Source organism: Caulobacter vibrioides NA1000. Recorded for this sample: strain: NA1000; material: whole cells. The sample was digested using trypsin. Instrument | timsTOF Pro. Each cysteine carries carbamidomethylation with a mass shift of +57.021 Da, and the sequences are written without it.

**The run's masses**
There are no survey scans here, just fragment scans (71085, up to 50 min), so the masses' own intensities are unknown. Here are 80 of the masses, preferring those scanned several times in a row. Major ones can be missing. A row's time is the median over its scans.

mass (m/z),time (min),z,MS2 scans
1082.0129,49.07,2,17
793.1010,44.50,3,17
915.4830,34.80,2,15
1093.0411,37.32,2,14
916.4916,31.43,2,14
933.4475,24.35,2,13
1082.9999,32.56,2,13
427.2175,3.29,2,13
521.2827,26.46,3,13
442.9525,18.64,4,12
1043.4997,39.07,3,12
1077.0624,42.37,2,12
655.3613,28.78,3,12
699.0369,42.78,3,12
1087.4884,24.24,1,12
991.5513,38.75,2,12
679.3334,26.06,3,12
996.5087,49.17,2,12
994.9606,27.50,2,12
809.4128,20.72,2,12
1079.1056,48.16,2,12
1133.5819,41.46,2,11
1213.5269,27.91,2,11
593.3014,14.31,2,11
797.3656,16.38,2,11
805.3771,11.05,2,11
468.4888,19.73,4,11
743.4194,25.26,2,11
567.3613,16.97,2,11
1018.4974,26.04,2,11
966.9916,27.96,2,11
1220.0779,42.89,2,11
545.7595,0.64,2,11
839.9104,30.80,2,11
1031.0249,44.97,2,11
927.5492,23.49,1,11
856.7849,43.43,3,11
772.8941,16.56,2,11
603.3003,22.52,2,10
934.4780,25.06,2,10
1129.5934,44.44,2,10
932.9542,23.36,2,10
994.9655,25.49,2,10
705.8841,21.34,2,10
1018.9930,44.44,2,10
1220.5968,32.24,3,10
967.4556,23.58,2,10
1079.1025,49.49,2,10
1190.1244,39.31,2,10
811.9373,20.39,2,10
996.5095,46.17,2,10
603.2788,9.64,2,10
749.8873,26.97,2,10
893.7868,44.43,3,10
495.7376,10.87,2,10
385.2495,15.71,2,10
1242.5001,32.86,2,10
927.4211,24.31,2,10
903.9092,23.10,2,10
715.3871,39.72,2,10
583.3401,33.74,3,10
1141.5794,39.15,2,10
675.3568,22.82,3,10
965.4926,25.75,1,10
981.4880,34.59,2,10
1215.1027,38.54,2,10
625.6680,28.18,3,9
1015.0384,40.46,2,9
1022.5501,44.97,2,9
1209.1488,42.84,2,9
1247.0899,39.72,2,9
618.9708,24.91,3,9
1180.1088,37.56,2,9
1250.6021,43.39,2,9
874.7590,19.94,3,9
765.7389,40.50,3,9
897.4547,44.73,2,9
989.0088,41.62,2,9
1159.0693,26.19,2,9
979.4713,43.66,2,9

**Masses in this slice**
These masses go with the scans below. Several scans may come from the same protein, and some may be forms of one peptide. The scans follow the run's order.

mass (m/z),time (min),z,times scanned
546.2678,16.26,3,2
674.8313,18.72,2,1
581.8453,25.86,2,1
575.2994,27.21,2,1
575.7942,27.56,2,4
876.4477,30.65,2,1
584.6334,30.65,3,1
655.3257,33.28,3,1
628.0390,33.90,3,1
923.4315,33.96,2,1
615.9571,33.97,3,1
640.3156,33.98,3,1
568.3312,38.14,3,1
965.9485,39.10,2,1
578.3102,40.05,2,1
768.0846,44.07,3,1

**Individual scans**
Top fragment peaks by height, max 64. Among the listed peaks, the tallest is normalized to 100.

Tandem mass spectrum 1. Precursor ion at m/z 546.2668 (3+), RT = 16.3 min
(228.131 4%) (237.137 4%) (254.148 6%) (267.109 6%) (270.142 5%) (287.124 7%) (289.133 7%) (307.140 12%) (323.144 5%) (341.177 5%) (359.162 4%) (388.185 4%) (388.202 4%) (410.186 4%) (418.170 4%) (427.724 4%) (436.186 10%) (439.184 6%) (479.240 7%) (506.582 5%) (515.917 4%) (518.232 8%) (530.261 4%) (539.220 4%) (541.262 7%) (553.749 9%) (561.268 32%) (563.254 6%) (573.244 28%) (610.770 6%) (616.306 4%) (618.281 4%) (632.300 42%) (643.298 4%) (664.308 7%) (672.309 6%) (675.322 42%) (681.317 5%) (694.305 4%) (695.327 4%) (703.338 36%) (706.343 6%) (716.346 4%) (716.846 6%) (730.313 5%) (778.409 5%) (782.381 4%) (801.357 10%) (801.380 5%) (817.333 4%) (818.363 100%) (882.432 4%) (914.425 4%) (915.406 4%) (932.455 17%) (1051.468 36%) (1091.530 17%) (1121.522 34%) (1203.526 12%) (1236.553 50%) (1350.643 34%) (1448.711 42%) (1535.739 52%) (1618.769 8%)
Best match: TSVLNAHNQVHECK - 99%
From: BetA-family choline dehydrogenase (CCNA_01706, A0A0H3C822)
Fragment ions: b3-H2O 270.142, y4 2+ 287.124, y2-H2O 289.133, y2 307.140, NAH internal 323.144, y3-H2O 418.170, y3 436.186, y4 573.244, y5 672.309, y11 2+ 675.322, b7-NH3 706.343, y12-NH3 2+ 716.346, y12-NH3 2+ M+1 716.846, y7 914.425, y8 1051.468, y10 1236.553, y12 1448.711, y13 1535.739
Probable co-eluting peptide: GTIDAAEEQR [z=2] - y5 632.300, y6 703.338, y7 818.363, b9 915.406

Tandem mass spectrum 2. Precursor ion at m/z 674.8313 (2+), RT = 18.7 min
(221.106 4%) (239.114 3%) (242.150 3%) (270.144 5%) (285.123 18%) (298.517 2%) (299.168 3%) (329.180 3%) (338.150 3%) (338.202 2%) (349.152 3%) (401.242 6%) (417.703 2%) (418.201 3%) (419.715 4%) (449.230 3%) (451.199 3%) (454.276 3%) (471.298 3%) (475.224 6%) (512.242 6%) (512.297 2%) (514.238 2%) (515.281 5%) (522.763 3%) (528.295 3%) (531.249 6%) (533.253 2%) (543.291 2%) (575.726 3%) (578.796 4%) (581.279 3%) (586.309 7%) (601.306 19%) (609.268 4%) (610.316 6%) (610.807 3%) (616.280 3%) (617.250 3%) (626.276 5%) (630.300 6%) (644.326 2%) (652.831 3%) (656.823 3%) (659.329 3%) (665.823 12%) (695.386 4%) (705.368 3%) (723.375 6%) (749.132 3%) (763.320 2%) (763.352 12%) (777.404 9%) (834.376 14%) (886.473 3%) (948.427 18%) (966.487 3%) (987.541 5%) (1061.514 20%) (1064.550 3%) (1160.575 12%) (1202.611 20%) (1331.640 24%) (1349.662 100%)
Relative to scan 1, this peptide measures about 288.13 Da lighter. Shifted by that mass: scan 1's y8 to 763.352 (y6 here), y10 to 948.427 (y8 here), y12 to 1160.575 (y10 here).
Best match: TSVLNAHNQVHE - 99%
From: BetA-family choline dehydrogenase (CCNA_01706, A0A0H3C822)
Fragment ions: b3-H2O 270.144, y2 285.123, LNA internal 299.168, b4 401.242, y7 2+ 417.703, y4 512.242, b5 515.281, b6 586.309, b11 2+ 601.306, y5-NH3 609.268, parent-H2O 2+ 665.823, a7 695.386, b7-H2O 705.368, b7 723.375, y6 763.352, y7 834.376, y8 948.427, y9 1061.514, b10 1064.550, y10 1160.575

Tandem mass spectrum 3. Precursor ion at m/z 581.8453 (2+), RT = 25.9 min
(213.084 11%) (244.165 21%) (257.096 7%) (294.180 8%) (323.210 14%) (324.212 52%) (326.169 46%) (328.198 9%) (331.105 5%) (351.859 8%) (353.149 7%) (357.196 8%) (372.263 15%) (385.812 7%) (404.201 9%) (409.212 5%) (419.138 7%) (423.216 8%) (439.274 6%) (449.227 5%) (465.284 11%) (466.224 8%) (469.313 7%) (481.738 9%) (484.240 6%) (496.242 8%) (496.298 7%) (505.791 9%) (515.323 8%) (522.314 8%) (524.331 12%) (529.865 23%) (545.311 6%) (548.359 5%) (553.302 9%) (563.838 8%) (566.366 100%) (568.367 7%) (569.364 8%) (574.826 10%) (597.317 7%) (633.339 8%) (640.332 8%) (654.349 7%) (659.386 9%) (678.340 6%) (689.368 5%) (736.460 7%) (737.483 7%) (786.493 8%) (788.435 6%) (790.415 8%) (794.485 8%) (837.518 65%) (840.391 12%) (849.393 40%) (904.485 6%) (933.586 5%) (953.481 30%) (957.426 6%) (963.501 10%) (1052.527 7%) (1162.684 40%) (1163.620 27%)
Best match: DPITGLPPKPK - 99%
From: Undecaprenyl-phosphomannose:protein mannosyltransferase (CCNA_00209, A0A0H3C413)
Fragment ions: b2 213.084, y2 244.165, PPK internal 323.210, b3 326.169, y3 372.263, b4-H2O 409.212, y4 469.313, b5 484.240, y10-H2O 2+ 515.323, y10 2+ 524.331, y5 566.366, y8 837.518, parent 1162.684

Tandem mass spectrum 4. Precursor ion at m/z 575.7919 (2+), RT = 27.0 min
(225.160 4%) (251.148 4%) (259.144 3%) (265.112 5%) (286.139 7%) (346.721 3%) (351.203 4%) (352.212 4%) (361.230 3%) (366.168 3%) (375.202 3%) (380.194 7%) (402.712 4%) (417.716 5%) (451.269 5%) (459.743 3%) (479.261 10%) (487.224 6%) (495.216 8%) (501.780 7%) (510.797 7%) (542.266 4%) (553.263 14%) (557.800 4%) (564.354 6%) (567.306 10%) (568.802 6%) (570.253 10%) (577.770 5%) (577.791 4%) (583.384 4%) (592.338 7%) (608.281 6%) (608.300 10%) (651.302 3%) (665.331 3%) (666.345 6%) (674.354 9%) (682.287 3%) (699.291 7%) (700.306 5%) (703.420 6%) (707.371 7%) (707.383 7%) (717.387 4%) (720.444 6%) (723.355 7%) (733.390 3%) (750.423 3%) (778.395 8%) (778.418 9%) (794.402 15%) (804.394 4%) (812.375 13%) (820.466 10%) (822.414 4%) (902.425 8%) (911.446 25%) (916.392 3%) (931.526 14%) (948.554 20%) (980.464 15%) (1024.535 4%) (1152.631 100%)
Best match: VADAAGLSN(+0.98)GFK - 90%
From: Undecaprenyl-phosphomannose:protein mannosyltransferase (CCNA_00209, A0A0H3C413)
Fragment ions: b3 286.139, y3 351.203, y5 553.263, y6 666.345, y7 723.355, y8 794.402, y10 980.464

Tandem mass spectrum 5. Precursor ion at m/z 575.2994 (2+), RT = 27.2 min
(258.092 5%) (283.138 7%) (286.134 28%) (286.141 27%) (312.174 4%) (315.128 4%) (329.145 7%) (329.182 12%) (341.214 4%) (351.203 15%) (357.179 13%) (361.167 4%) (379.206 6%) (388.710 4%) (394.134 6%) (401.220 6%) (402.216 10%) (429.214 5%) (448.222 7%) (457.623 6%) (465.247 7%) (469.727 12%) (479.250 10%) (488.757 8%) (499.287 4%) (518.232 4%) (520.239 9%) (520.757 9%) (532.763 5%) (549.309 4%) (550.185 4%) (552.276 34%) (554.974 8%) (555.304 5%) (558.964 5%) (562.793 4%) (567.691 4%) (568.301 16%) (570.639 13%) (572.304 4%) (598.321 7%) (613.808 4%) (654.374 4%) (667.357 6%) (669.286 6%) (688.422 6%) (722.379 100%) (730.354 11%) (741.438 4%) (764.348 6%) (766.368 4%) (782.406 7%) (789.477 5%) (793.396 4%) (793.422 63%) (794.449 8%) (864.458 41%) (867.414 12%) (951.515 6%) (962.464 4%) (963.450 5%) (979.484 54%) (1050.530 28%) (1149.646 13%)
Compared with scan 4, this peptide measures about 0.99 Da lighter. The peaks in common include that scan's b3 and y3. Shifted by that mass: scan 4's y5 to 552.276, y7 to 722.379, y8 to 793.422, y10 to 979.484.
Best match: VADAAGLSNGFK - 99%
From: Undecaprenyl-phosphomannose:protein mannosyltransferase (CCNA_00209, A0A0H3C413)
Fragment ions: b3 286.141, DAAG internal 315.128, ADAA internal 329.145, a4 329.182, y3 351.203, b4 357.179, y4-NH3 448.222, y4 465.247, y5 552.276, b7 598.321, y7 722.379, y8 793.422, y9 864.458, y10-NH3 962.464, y10 979.484, y11 1050.530

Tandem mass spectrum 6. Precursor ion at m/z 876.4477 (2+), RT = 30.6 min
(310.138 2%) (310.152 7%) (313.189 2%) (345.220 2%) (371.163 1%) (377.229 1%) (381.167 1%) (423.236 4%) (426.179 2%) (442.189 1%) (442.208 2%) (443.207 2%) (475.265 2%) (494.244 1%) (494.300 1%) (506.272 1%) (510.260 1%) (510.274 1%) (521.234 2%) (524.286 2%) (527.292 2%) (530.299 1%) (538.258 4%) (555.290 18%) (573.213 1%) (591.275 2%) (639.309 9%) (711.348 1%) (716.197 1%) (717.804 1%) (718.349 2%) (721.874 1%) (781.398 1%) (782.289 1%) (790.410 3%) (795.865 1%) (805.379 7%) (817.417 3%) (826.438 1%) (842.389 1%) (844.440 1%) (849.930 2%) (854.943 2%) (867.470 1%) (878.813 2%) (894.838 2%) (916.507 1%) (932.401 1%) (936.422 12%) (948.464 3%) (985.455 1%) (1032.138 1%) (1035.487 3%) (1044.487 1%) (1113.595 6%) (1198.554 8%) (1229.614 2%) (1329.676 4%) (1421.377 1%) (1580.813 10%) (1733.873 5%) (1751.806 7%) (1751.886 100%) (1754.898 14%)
Best match: TAHLTDPTEEQLALGR - 90%
From: BetA-family choline dehydrogenase (CCNA_01706, A0A0H3C822)
Fragment ions: b3 310.152, y3 345.220, b4 423.236, b5-H2O 506.272, b5 524.286, b6 639.309, b7-H2O 718.349, y13 2+ 721.874, y14-H2O 2+ 781.398, y14 2+ 790.410, y15-NH3 2+ 817.417, y10 1113.595, y12 1329.676
Probable co-eluting peptide: GGQAQIYVMNTDGSGVR [z=2] - b5 442.208, y5 475.265, b6 555.290, y8 805.379, y9 936.422, b9 948.464, y10 1035.487, y11 1198.554

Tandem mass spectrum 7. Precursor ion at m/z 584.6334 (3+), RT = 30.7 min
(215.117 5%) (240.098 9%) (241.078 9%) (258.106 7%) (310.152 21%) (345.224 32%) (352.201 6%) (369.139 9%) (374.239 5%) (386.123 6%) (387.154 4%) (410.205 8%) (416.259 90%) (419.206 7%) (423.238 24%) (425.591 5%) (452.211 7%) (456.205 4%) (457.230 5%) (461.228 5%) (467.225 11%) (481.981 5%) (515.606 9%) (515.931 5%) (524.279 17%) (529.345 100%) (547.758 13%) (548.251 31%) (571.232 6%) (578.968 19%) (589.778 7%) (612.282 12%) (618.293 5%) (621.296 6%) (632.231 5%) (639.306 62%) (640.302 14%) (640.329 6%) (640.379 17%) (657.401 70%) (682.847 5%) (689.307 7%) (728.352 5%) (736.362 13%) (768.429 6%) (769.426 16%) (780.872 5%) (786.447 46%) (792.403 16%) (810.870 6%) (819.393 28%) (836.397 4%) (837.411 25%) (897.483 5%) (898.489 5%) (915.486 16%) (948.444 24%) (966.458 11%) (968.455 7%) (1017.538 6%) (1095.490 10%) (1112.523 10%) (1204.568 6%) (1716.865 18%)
The same neutral mass as scan 6, in a different charge state and at about the same time. The peaks in common include scan 6's b3, b4, b5, b6 and y3.
Best match: TAHLTDPTEEQLALGR - 99%
From: BetA-family choline dehydrogenase (CCNA_01706, A0A0H3C822)
Fragment ions: y2-NH3 215.117, EQ-H2O internal 240.098, EQ internal 258.106, b3 310.152, y3 345.224, HLT internal 352.201, b8-H2O 2+ 410.205, y4 416.259, b8 2+ 419.206, b4 423.238, HLTD internal 467.225, b5 524.279, y5 529.345, b10 2+ 548.251, parent-NH3 3+ 578.968, b11 2+ 612.282, b6-H2O 621.296, b6 639.306, y6-NH3 640.379, y6 657.401, b7 736.362, y7-H2O 768.429, y7-NH3 769.426, b15-NH3 2+ 780.872, y7 786.447, b8-H2O 819.393, b8 837.411, y8-H2O 897.483, y8-H2O M+1 898.489, y8 915.486, b9-H2O 948.444, b9 966.458, b10 1095.490

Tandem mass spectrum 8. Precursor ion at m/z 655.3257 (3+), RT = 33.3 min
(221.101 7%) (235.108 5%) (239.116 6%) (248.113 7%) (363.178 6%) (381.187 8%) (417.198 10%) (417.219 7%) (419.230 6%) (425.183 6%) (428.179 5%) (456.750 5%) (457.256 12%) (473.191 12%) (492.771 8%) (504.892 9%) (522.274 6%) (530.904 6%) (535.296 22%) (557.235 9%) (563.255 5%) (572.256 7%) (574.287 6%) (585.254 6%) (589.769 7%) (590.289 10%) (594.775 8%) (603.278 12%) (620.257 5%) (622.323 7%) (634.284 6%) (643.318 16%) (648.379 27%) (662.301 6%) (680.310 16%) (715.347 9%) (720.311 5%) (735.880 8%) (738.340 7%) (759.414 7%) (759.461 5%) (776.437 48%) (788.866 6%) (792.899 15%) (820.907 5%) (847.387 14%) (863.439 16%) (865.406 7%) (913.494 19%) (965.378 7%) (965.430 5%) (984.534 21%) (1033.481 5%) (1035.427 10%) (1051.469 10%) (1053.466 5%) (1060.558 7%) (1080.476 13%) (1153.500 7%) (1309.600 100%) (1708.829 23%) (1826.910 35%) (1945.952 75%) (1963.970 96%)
Best match: HTAANANWNAHQLFNVR - 99%
From: Undecaprenyl-phosphomannose:protein mannosyltransferase (CCNA_00209, A0A0H3C413)
Fragment ions: b2-H2O 221.101, b2 239.116, b4-H2O 363.178, b4 381.187, b8-NH3 2+ 425.183, y7 2+ 457.256, y8 2+ 492.771, y4 535.296, b11 2+ 594.775, y5 648.379, b7-H2O 662.301, b7 680.310, b13 2+ 715.347, y6-NH3 759.414, y6 776.437, b14 2+ 788.866, y15 2+ 863.439, y7 913.494, y8 984.534, b10 1051.469, y15-NH3 1708.829, y16 1826.910, parent 1963.970

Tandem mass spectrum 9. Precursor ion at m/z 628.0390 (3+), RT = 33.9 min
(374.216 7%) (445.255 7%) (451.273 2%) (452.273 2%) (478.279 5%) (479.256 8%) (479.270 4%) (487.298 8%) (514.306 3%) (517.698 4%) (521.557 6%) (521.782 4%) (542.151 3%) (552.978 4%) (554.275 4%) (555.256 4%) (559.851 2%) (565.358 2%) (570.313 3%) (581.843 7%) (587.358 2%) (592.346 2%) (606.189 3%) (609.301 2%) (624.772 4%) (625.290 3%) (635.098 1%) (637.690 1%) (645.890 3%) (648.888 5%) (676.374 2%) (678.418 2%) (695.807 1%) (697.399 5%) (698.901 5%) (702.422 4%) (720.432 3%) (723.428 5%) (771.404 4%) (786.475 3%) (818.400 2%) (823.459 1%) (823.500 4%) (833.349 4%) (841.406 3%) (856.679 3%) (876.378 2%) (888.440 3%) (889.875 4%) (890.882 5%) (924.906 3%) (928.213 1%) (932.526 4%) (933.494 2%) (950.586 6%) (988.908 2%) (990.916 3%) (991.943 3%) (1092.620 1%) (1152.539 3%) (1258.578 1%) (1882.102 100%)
Best match: LLDHIKPDKVHVLAAGR - 90%
From: ATP-dependent transporter SufC (sufC, A0A0H3C8K7)
Fragment ions: y4 374.216, b4 479.256, y5 487.298, y14 3+ 514.306, y11 2+ 581.843, b5 592.346, y12 2+ 645.890, y13 2+ 702.422, b6 720.432, y7 723.428, b8 932.526, y9 950.586, parent 1882.102

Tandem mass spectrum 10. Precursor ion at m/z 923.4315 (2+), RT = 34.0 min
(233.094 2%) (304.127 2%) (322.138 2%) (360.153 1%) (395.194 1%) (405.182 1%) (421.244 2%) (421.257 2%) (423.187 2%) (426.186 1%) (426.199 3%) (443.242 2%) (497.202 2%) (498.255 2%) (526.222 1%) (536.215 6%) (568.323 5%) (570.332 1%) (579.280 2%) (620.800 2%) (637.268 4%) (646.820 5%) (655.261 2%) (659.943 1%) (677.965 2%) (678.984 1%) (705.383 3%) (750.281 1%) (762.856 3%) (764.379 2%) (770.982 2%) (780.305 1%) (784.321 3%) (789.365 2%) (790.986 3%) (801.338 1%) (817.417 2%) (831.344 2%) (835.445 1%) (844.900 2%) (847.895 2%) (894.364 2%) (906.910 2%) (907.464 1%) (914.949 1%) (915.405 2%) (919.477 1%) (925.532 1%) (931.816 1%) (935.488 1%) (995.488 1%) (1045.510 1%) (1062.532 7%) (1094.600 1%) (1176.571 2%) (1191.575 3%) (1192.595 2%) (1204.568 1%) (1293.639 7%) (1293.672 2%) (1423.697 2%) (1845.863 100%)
Best match: TGYTMTEQTQHFFVR - 99%
From: BetA-family choline dehydrogenase (CCNA_01706, A0A0H3C822)
Fragment ions: b3-H2O 304.127, b3 322.138, a4 395.194, b4-H2O 405.182, y3 421.257, b4 423.187, YTMT internal 497.202, b5-H2O 536.215, y4 568.323, b6-H2O 637.268, y10 2+ 646.820, y5 705.383, y12 2+ 762.856, b7 784.321, b8-H2O 894.364, y8-NH3 1045.510, y8 1062.532, y9 1191.575, y11 1423.697, parent 1845.863

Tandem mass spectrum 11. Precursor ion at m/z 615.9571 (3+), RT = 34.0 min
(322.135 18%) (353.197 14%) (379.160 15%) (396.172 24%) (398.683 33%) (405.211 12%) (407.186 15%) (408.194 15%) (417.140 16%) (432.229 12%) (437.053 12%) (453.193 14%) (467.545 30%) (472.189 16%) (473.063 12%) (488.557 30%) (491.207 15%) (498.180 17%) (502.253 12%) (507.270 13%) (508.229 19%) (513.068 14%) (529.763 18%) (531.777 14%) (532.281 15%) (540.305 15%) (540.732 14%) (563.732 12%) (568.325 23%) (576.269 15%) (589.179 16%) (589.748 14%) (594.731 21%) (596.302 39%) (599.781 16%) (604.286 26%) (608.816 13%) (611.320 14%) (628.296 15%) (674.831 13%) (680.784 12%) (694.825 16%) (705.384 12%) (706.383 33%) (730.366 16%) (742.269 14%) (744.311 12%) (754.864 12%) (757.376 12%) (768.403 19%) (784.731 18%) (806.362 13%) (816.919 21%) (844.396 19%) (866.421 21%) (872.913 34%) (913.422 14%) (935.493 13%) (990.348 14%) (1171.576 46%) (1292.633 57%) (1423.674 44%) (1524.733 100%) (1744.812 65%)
The same neutral mass as scan 10, in a different charge state and at about the same time. Recurring here: that scan's b3, y4, y5 and y11.
Best match: TGYTMTEQTQHFFVR - 99%
From: BetA-family choline dehydrogenase (CCNA_01706, A0A0H3C822)
Fragment ions: b3 322.135, y5 2+ 353.197, y8 2+ 531.777, y8 2+ M+1 532.281, y4 568.325, y9 2+ 596.302, y5 705.384, y13 2+ 844.396, y14 2+ 872.913, y10 1292.633, y11 1423.674, y12 1524.733, y14 1744.812

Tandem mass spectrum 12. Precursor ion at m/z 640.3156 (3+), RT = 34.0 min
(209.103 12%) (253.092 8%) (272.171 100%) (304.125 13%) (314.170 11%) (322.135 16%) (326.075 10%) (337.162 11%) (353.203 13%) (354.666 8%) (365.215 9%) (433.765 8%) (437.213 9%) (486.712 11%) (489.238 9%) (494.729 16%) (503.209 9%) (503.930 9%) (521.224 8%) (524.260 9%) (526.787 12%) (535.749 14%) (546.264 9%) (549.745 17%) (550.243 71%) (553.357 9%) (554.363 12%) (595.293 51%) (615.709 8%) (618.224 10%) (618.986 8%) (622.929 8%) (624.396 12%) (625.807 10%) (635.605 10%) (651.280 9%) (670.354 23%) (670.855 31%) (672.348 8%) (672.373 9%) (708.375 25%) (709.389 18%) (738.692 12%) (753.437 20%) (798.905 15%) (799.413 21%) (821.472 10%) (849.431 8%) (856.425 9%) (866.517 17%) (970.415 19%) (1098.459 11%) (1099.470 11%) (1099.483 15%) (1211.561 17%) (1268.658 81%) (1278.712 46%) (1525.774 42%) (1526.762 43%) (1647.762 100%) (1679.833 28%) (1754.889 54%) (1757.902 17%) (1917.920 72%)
Best match: AHQAHYFDQLLAHDPR - 99%
From: D-mannonate oxidoreductase (CCNA_01554, A0A0H3C9R1)
Fragment ions: b2 209.103, y2 272.171, b3 337.162, b6 2+ 354.666, LAHD internal 437.213, y4 524.260, b9 2+ 549.745, y5 595.293, y6 708.375, y7 821.472, b8 970.415, b9 1098.459, b9 M+1 1099.470, b10 1211.561, b14 1647.762

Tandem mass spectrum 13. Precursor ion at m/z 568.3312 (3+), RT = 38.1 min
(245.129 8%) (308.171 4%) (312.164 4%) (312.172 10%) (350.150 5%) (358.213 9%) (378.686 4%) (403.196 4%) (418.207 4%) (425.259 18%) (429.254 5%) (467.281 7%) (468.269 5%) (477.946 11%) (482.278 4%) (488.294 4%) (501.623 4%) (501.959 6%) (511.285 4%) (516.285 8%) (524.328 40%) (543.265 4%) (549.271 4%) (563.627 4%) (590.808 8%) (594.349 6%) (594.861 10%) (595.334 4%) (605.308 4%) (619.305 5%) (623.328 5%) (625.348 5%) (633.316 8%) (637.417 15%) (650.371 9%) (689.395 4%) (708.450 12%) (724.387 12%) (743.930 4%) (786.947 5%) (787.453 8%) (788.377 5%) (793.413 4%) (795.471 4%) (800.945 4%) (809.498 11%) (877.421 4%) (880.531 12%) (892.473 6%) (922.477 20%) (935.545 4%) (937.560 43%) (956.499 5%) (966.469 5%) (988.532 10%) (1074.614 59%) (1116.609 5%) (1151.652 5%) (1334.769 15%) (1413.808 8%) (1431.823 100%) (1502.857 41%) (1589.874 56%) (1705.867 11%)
Best match: LSAPFLHGATALVIHR - 99%
From: Undecaprenyl-phosphomannose:protein mannosyltransferase (CCNA_00209, A0A0H3C413)
Fragment ions: PF internal 245.129, LHG internal 308.171, y2 312.172, PFL internal 358.213, SAPF internal 403.196, y3 425.259, y13 3+ 477.946, y14 3+ 501.623, y14 3+ M+1 501.959, b5 516.285, y4 524.328, y11 2+ 594.349, PFLHGA internal 623.328, y5 637.417, y6 708.450, y15-NH3 2+ 786.947, y15-NH3 2+ M+1 787.453, y7 809.498, y8 880.531, y9 937.560, y10 1074.614, y12 1334.769, y13-H2O 1413.808, y13 1431.823, y14 1502.857, y15 1589.874

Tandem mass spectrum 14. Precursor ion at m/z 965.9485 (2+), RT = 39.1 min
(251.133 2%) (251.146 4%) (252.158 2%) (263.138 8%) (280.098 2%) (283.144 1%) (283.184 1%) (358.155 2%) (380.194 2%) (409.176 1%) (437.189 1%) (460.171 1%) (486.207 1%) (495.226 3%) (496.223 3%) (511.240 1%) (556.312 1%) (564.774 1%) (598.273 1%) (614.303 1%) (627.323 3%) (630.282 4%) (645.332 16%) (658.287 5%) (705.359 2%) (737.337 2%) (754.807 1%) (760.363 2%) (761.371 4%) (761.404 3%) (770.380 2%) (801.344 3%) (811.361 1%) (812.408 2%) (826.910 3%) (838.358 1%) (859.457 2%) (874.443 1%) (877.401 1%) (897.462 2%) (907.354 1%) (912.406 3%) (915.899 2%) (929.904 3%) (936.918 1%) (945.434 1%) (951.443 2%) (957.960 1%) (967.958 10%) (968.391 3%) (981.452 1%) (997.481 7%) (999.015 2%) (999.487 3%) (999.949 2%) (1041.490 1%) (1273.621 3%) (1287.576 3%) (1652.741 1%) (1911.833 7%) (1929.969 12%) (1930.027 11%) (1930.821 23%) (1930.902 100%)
Best match: HLEDYPTAMLDPWQSK - 90%
From: BetA-family choline dehydrogenase (CCNA_01706, A0A0H3C822)
Fragment ions: b2 251.146, b3 380.194, b4 495.226, y5-H2O 627.323, y5 645.332, b5 658.287, b6-H2O 737.337, y6 760.363, b7-H2O 838.358, y11 1273.621, parent 1930.902

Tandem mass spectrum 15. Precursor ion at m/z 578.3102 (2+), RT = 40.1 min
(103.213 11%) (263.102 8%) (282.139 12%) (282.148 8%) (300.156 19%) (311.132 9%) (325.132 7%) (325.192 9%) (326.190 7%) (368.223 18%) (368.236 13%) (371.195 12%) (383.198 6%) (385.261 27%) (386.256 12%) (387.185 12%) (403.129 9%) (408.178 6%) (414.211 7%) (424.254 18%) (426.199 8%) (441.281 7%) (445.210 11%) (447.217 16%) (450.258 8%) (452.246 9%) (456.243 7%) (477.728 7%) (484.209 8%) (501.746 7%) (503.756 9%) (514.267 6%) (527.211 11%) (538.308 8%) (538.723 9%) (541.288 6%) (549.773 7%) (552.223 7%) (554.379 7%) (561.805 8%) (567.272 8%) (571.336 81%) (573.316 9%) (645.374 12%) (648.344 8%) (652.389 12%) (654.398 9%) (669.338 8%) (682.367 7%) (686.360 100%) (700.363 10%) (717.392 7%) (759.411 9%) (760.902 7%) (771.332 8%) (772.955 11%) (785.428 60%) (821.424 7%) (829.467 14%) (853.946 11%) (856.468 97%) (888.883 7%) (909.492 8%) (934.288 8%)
Best match: EGIAVDWPIR - 99%
From: BetA-family choline dehydrogenase (CCNA_01706, A0A0H3C822)
Fragment ions: b3-H2O 282.148, b3 300.156, y3-NH3 368.223, b4 371.195, y3 385.261, b5-H2O 452.246, b6-H2O 567.272, y4 571.336, y5-NH3 669.338, y5 686.360, y6 785.428, y7 856.468

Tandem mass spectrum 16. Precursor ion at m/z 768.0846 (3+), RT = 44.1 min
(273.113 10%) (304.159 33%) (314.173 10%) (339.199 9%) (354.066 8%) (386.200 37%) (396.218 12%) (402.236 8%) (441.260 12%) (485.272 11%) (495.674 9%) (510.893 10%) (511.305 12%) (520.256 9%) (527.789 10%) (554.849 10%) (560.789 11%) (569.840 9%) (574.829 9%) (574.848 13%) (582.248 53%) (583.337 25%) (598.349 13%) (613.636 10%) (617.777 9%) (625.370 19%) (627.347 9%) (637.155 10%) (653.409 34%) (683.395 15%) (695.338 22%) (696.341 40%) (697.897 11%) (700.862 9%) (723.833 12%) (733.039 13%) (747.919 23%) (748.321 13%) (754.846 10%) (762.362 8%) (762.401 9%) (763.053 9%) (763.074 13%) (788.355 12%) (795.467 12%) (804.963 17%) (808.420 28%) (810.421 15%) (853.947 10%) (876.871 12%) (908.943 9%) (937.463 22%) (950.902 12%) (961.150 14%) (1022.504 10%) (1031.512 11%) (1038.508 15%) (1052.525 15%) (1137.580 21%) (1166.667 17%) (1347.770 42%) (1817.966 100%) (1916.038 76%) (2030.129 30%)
Best match: TGNLVIRPNSIVTELIYDER - 99%
From: BetA-family choline dehydrogenase (CCNA_01706, A0A0H3C822)
Fragment ions: y2 304.159, b4 386.200, b5 485.272, y9-NH3 2+ 560.789, b11-NH3 2+ 574.829, y4 582.248, b11 2+ 583.337, b6 598.349, b13 2+ 683.395, y5 695.338, b14 2+ 747.919, parent-NH3 3+ 762.401, b15-H2O 2+ 795.467, y6 808.420, y7 937.463, y8 1038.508, y9 1137.580, b13-H2O 1347.770, y15 1817.966, y17 2030.129

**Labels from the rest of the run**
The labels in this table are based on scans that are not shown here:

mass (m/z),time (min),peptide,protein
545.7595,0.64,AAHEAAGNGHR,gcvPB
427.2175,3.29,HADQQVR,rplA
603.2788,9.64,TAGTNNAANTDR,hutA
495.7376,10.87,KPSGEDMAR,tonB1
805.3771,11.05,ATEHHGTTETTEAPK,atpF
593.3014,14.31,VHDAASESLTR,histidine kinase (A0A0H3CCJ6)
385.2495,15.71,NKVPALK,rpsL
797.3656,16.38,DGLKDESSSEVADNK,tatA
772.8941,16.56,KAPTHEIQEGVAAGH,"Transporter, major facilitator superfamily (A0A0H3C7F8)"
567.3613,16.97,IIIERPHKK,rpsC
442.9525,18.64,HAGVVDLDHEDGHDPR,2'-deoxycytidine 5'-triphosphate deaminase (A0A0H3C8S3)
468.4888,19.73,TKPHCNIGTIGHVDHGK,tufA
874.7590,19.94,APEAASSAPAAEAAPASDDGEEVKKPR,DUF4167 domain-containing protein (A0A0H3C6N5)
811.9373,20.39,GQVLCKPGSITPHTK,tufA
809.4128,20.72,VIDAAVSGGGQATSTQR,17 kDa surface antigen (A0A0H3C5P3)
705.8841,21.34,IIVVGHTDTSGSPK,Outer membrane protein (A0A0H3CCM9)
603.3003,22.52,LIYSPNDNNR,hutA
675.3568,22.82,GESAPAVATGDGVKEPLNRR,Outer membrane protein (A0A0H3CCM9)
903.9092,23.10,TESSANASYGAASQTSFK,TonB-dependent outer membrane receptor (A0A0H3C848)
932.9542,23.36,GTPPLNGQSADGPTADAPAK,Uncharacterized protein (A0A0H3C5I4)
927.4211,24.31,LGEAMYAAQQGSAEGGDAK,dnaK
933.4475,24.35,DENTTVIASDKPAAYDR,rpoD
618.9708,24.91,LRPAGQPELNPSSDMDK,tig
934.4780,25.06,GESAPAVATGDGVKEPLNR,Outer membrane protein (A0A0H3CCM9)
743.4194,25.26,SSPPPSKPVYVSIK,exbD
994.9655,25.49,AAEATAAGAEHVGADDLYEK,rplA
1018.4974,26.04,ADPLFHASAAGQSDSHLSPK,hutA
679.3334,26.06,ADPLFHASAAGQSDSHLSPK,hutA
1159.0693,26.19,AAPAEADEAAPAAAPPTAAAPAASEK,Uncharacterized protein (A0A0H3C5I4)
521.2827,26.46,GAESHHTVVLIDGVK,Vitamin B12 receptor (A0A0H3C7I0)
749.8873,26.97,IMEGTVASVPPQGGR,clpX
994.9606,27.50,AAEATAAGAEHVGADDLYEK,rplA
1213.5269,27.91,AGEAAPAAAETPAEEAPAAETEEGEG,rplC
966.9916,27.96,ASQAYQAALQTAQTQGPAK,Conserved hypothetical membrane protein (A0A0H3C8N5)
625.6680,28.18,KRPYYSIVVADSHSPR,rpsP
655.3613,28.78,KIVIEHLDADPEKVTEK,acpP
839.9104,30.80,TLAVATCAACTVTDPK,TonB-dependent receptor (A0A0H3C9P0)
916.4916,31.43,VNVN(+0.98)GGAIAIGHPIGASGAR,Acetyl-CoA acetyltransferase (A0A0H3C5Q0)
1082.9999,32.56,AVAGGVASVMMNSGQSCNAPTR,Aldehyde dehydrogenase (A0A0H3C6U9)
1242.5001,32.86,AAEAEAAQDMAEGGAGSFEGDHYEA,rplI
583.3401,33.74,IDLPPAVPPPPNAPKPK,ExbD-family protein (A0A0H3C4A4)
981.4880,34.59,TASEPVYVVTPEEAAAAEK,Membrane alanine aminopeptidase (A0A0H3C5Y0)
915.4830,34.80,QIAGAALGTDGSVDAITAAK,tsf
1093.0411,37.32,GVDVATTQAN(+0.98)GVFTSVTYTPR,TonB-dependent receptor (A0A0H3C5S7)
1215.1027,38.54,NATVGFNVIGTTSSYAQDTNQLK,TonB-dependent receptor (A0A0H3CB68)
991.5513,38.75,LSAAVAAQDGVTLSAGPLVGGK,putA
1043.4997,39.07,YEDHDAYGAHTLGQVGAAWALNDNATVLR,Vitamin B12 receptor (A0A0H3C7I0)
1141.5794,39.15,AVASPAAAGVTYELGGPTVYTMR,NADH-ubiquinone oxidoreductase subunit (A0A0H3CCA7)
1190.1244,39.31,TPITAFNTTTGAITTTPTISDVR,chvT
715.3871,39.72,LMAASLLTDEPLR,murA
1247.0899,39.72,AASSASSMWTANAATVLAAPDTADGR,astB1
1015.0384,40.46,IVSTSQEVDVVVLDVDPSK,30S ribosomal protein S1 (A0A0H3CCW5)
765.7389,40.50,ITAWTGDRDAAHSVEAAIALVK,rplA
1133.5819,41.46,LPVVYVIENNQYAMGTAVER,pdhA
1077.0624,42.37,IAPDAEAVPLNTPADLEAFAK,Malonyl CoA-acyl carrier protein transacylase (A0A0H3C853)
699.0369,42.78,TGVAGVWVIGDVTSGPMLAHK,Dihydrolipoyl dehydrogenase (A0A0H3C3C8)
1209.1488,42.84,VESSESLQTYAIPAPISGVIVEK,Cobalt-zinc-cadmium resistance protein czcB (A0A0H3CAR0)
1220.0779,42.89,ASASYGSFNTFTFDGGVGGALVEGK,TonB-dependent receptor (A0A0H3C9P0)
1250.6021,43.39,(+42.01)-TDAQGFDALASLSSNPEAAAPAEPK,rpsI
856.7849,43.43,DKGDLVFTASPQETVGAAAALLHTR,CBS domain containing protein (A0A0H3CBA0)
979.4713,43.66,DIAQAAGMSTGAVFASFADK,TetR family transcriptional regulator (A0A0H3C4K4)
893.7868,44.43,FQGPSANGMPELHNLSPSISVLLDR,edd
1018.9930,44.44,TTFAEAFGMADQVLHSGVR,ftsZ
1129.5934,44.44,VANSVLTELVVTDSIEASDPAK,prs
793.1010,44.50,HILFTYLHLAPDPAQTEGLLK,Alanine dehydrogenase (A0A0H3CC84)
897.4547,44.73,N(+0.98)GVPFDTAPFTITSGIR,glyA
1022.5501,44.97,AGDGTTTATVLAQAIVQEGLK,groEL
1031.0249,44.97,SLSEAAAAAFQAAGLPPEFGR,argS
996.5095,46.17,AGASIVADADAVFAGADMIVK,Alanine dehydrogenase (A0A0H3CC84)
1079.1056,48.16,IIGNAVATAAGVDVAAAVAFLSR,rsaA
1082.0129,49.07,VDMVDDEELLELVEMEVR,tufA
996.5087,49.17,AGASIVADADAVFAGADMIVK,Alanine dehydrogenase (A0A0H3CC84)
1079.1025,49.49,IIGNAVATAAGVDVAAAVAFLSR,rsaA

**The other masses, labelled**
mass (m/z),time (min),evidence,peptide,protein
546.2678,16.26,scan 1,TSVLNAHNQVHECK,BetA-family choline dehydrogenase (A0A0H3C822)
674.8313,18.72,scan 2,TSVLNAHNQVHE,BetA-family choline dehydrogenase (A0A0H3C822)
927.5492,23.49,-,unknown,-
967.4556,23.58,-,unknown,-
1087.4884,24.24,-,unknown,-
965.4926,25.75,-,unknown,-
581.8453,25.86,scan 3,DPITGLPPKPK,Undecaprenyl-phosphomannose:protein mannosyltransferase (A0A0H3C413)
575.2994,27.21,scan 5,VADAAGLSNGFK,Undecaprenyl-phosphomannose:protein mannosyltransferase (A0A0H3C413)
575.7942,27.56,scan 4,VADAAGLSN(+0.98)GFK,Undecaprenyl-phosphomannose:protein mannosyltransferase (A0A0H3C413)
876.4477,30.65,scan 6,TAHLTDPTEEQLALGR,BetA-family choline dehydrogenase (A0A0H3C822)
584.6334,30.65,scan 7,TAHLTDPTEEQLALGR,BetA-family choline dehydrogenase (A0A0H3C822)
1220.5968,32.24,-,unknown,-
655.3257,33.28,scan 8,HTAANANWNAHQLFNVR,Undecaprenyl-phosphomannose:protein mannosyltransferase (A0A0H3C413)
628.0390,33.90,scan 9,LLDHIKPDKVHVLAAGR,sufC
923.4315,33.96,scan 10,TGYTMTEQTQHFFVR,BetA-family choline dehydrogenase (A0A0H3C822)
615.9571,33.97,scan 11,TGYTMTEQTQHFFVR,BetA-family choline dehydrogenase (A0A0H3C822)
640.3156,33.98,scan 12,AHQAHYFDQLLAHDPR,D-mannonate oxidoreductase (A0A0H3C9R1)
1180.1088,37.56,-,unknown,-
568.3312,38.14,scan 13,LSAPFLHGATALVIHR,Undecaprenyl-phosphomannose:protein mannosyltransferase (A0A0H3C413)
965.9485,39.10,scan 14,HLEDYPTAMLDPWQSK,BetA-family choline dehydrogenase (A0A0H3C822)
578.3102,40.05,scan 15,EGIAVDWPIR,BetA-family choline dehydrogenase (A0A0H3C822)
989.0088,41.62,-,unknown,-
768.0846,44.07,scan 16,TGNLVIRPNSIVTELIYDER,BetA-family choline dehydrogenase (A0A0H3C822)

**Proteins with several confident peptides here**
- Scans 1, 2, 6, 7, 10, 11, 14, 15 and 16: 7 peptides of BetA-family choline dehydrogenase (CCNA_01706, A0A0H3C822). These scans cover residues 50-65, 86-100, 145-154, 217-232, 264-283 and 524-537 of its 579 residues.
- Scans 3, 4, 5, 8 and 13: 4 peptides of Undecaprenyl-phosphomannose:protein mannosyltransferase (CCNA_00209, A0A0H3C413). These scans cover residues 86-101, 235-251, 364-375 and 510-520 of its 524 residues.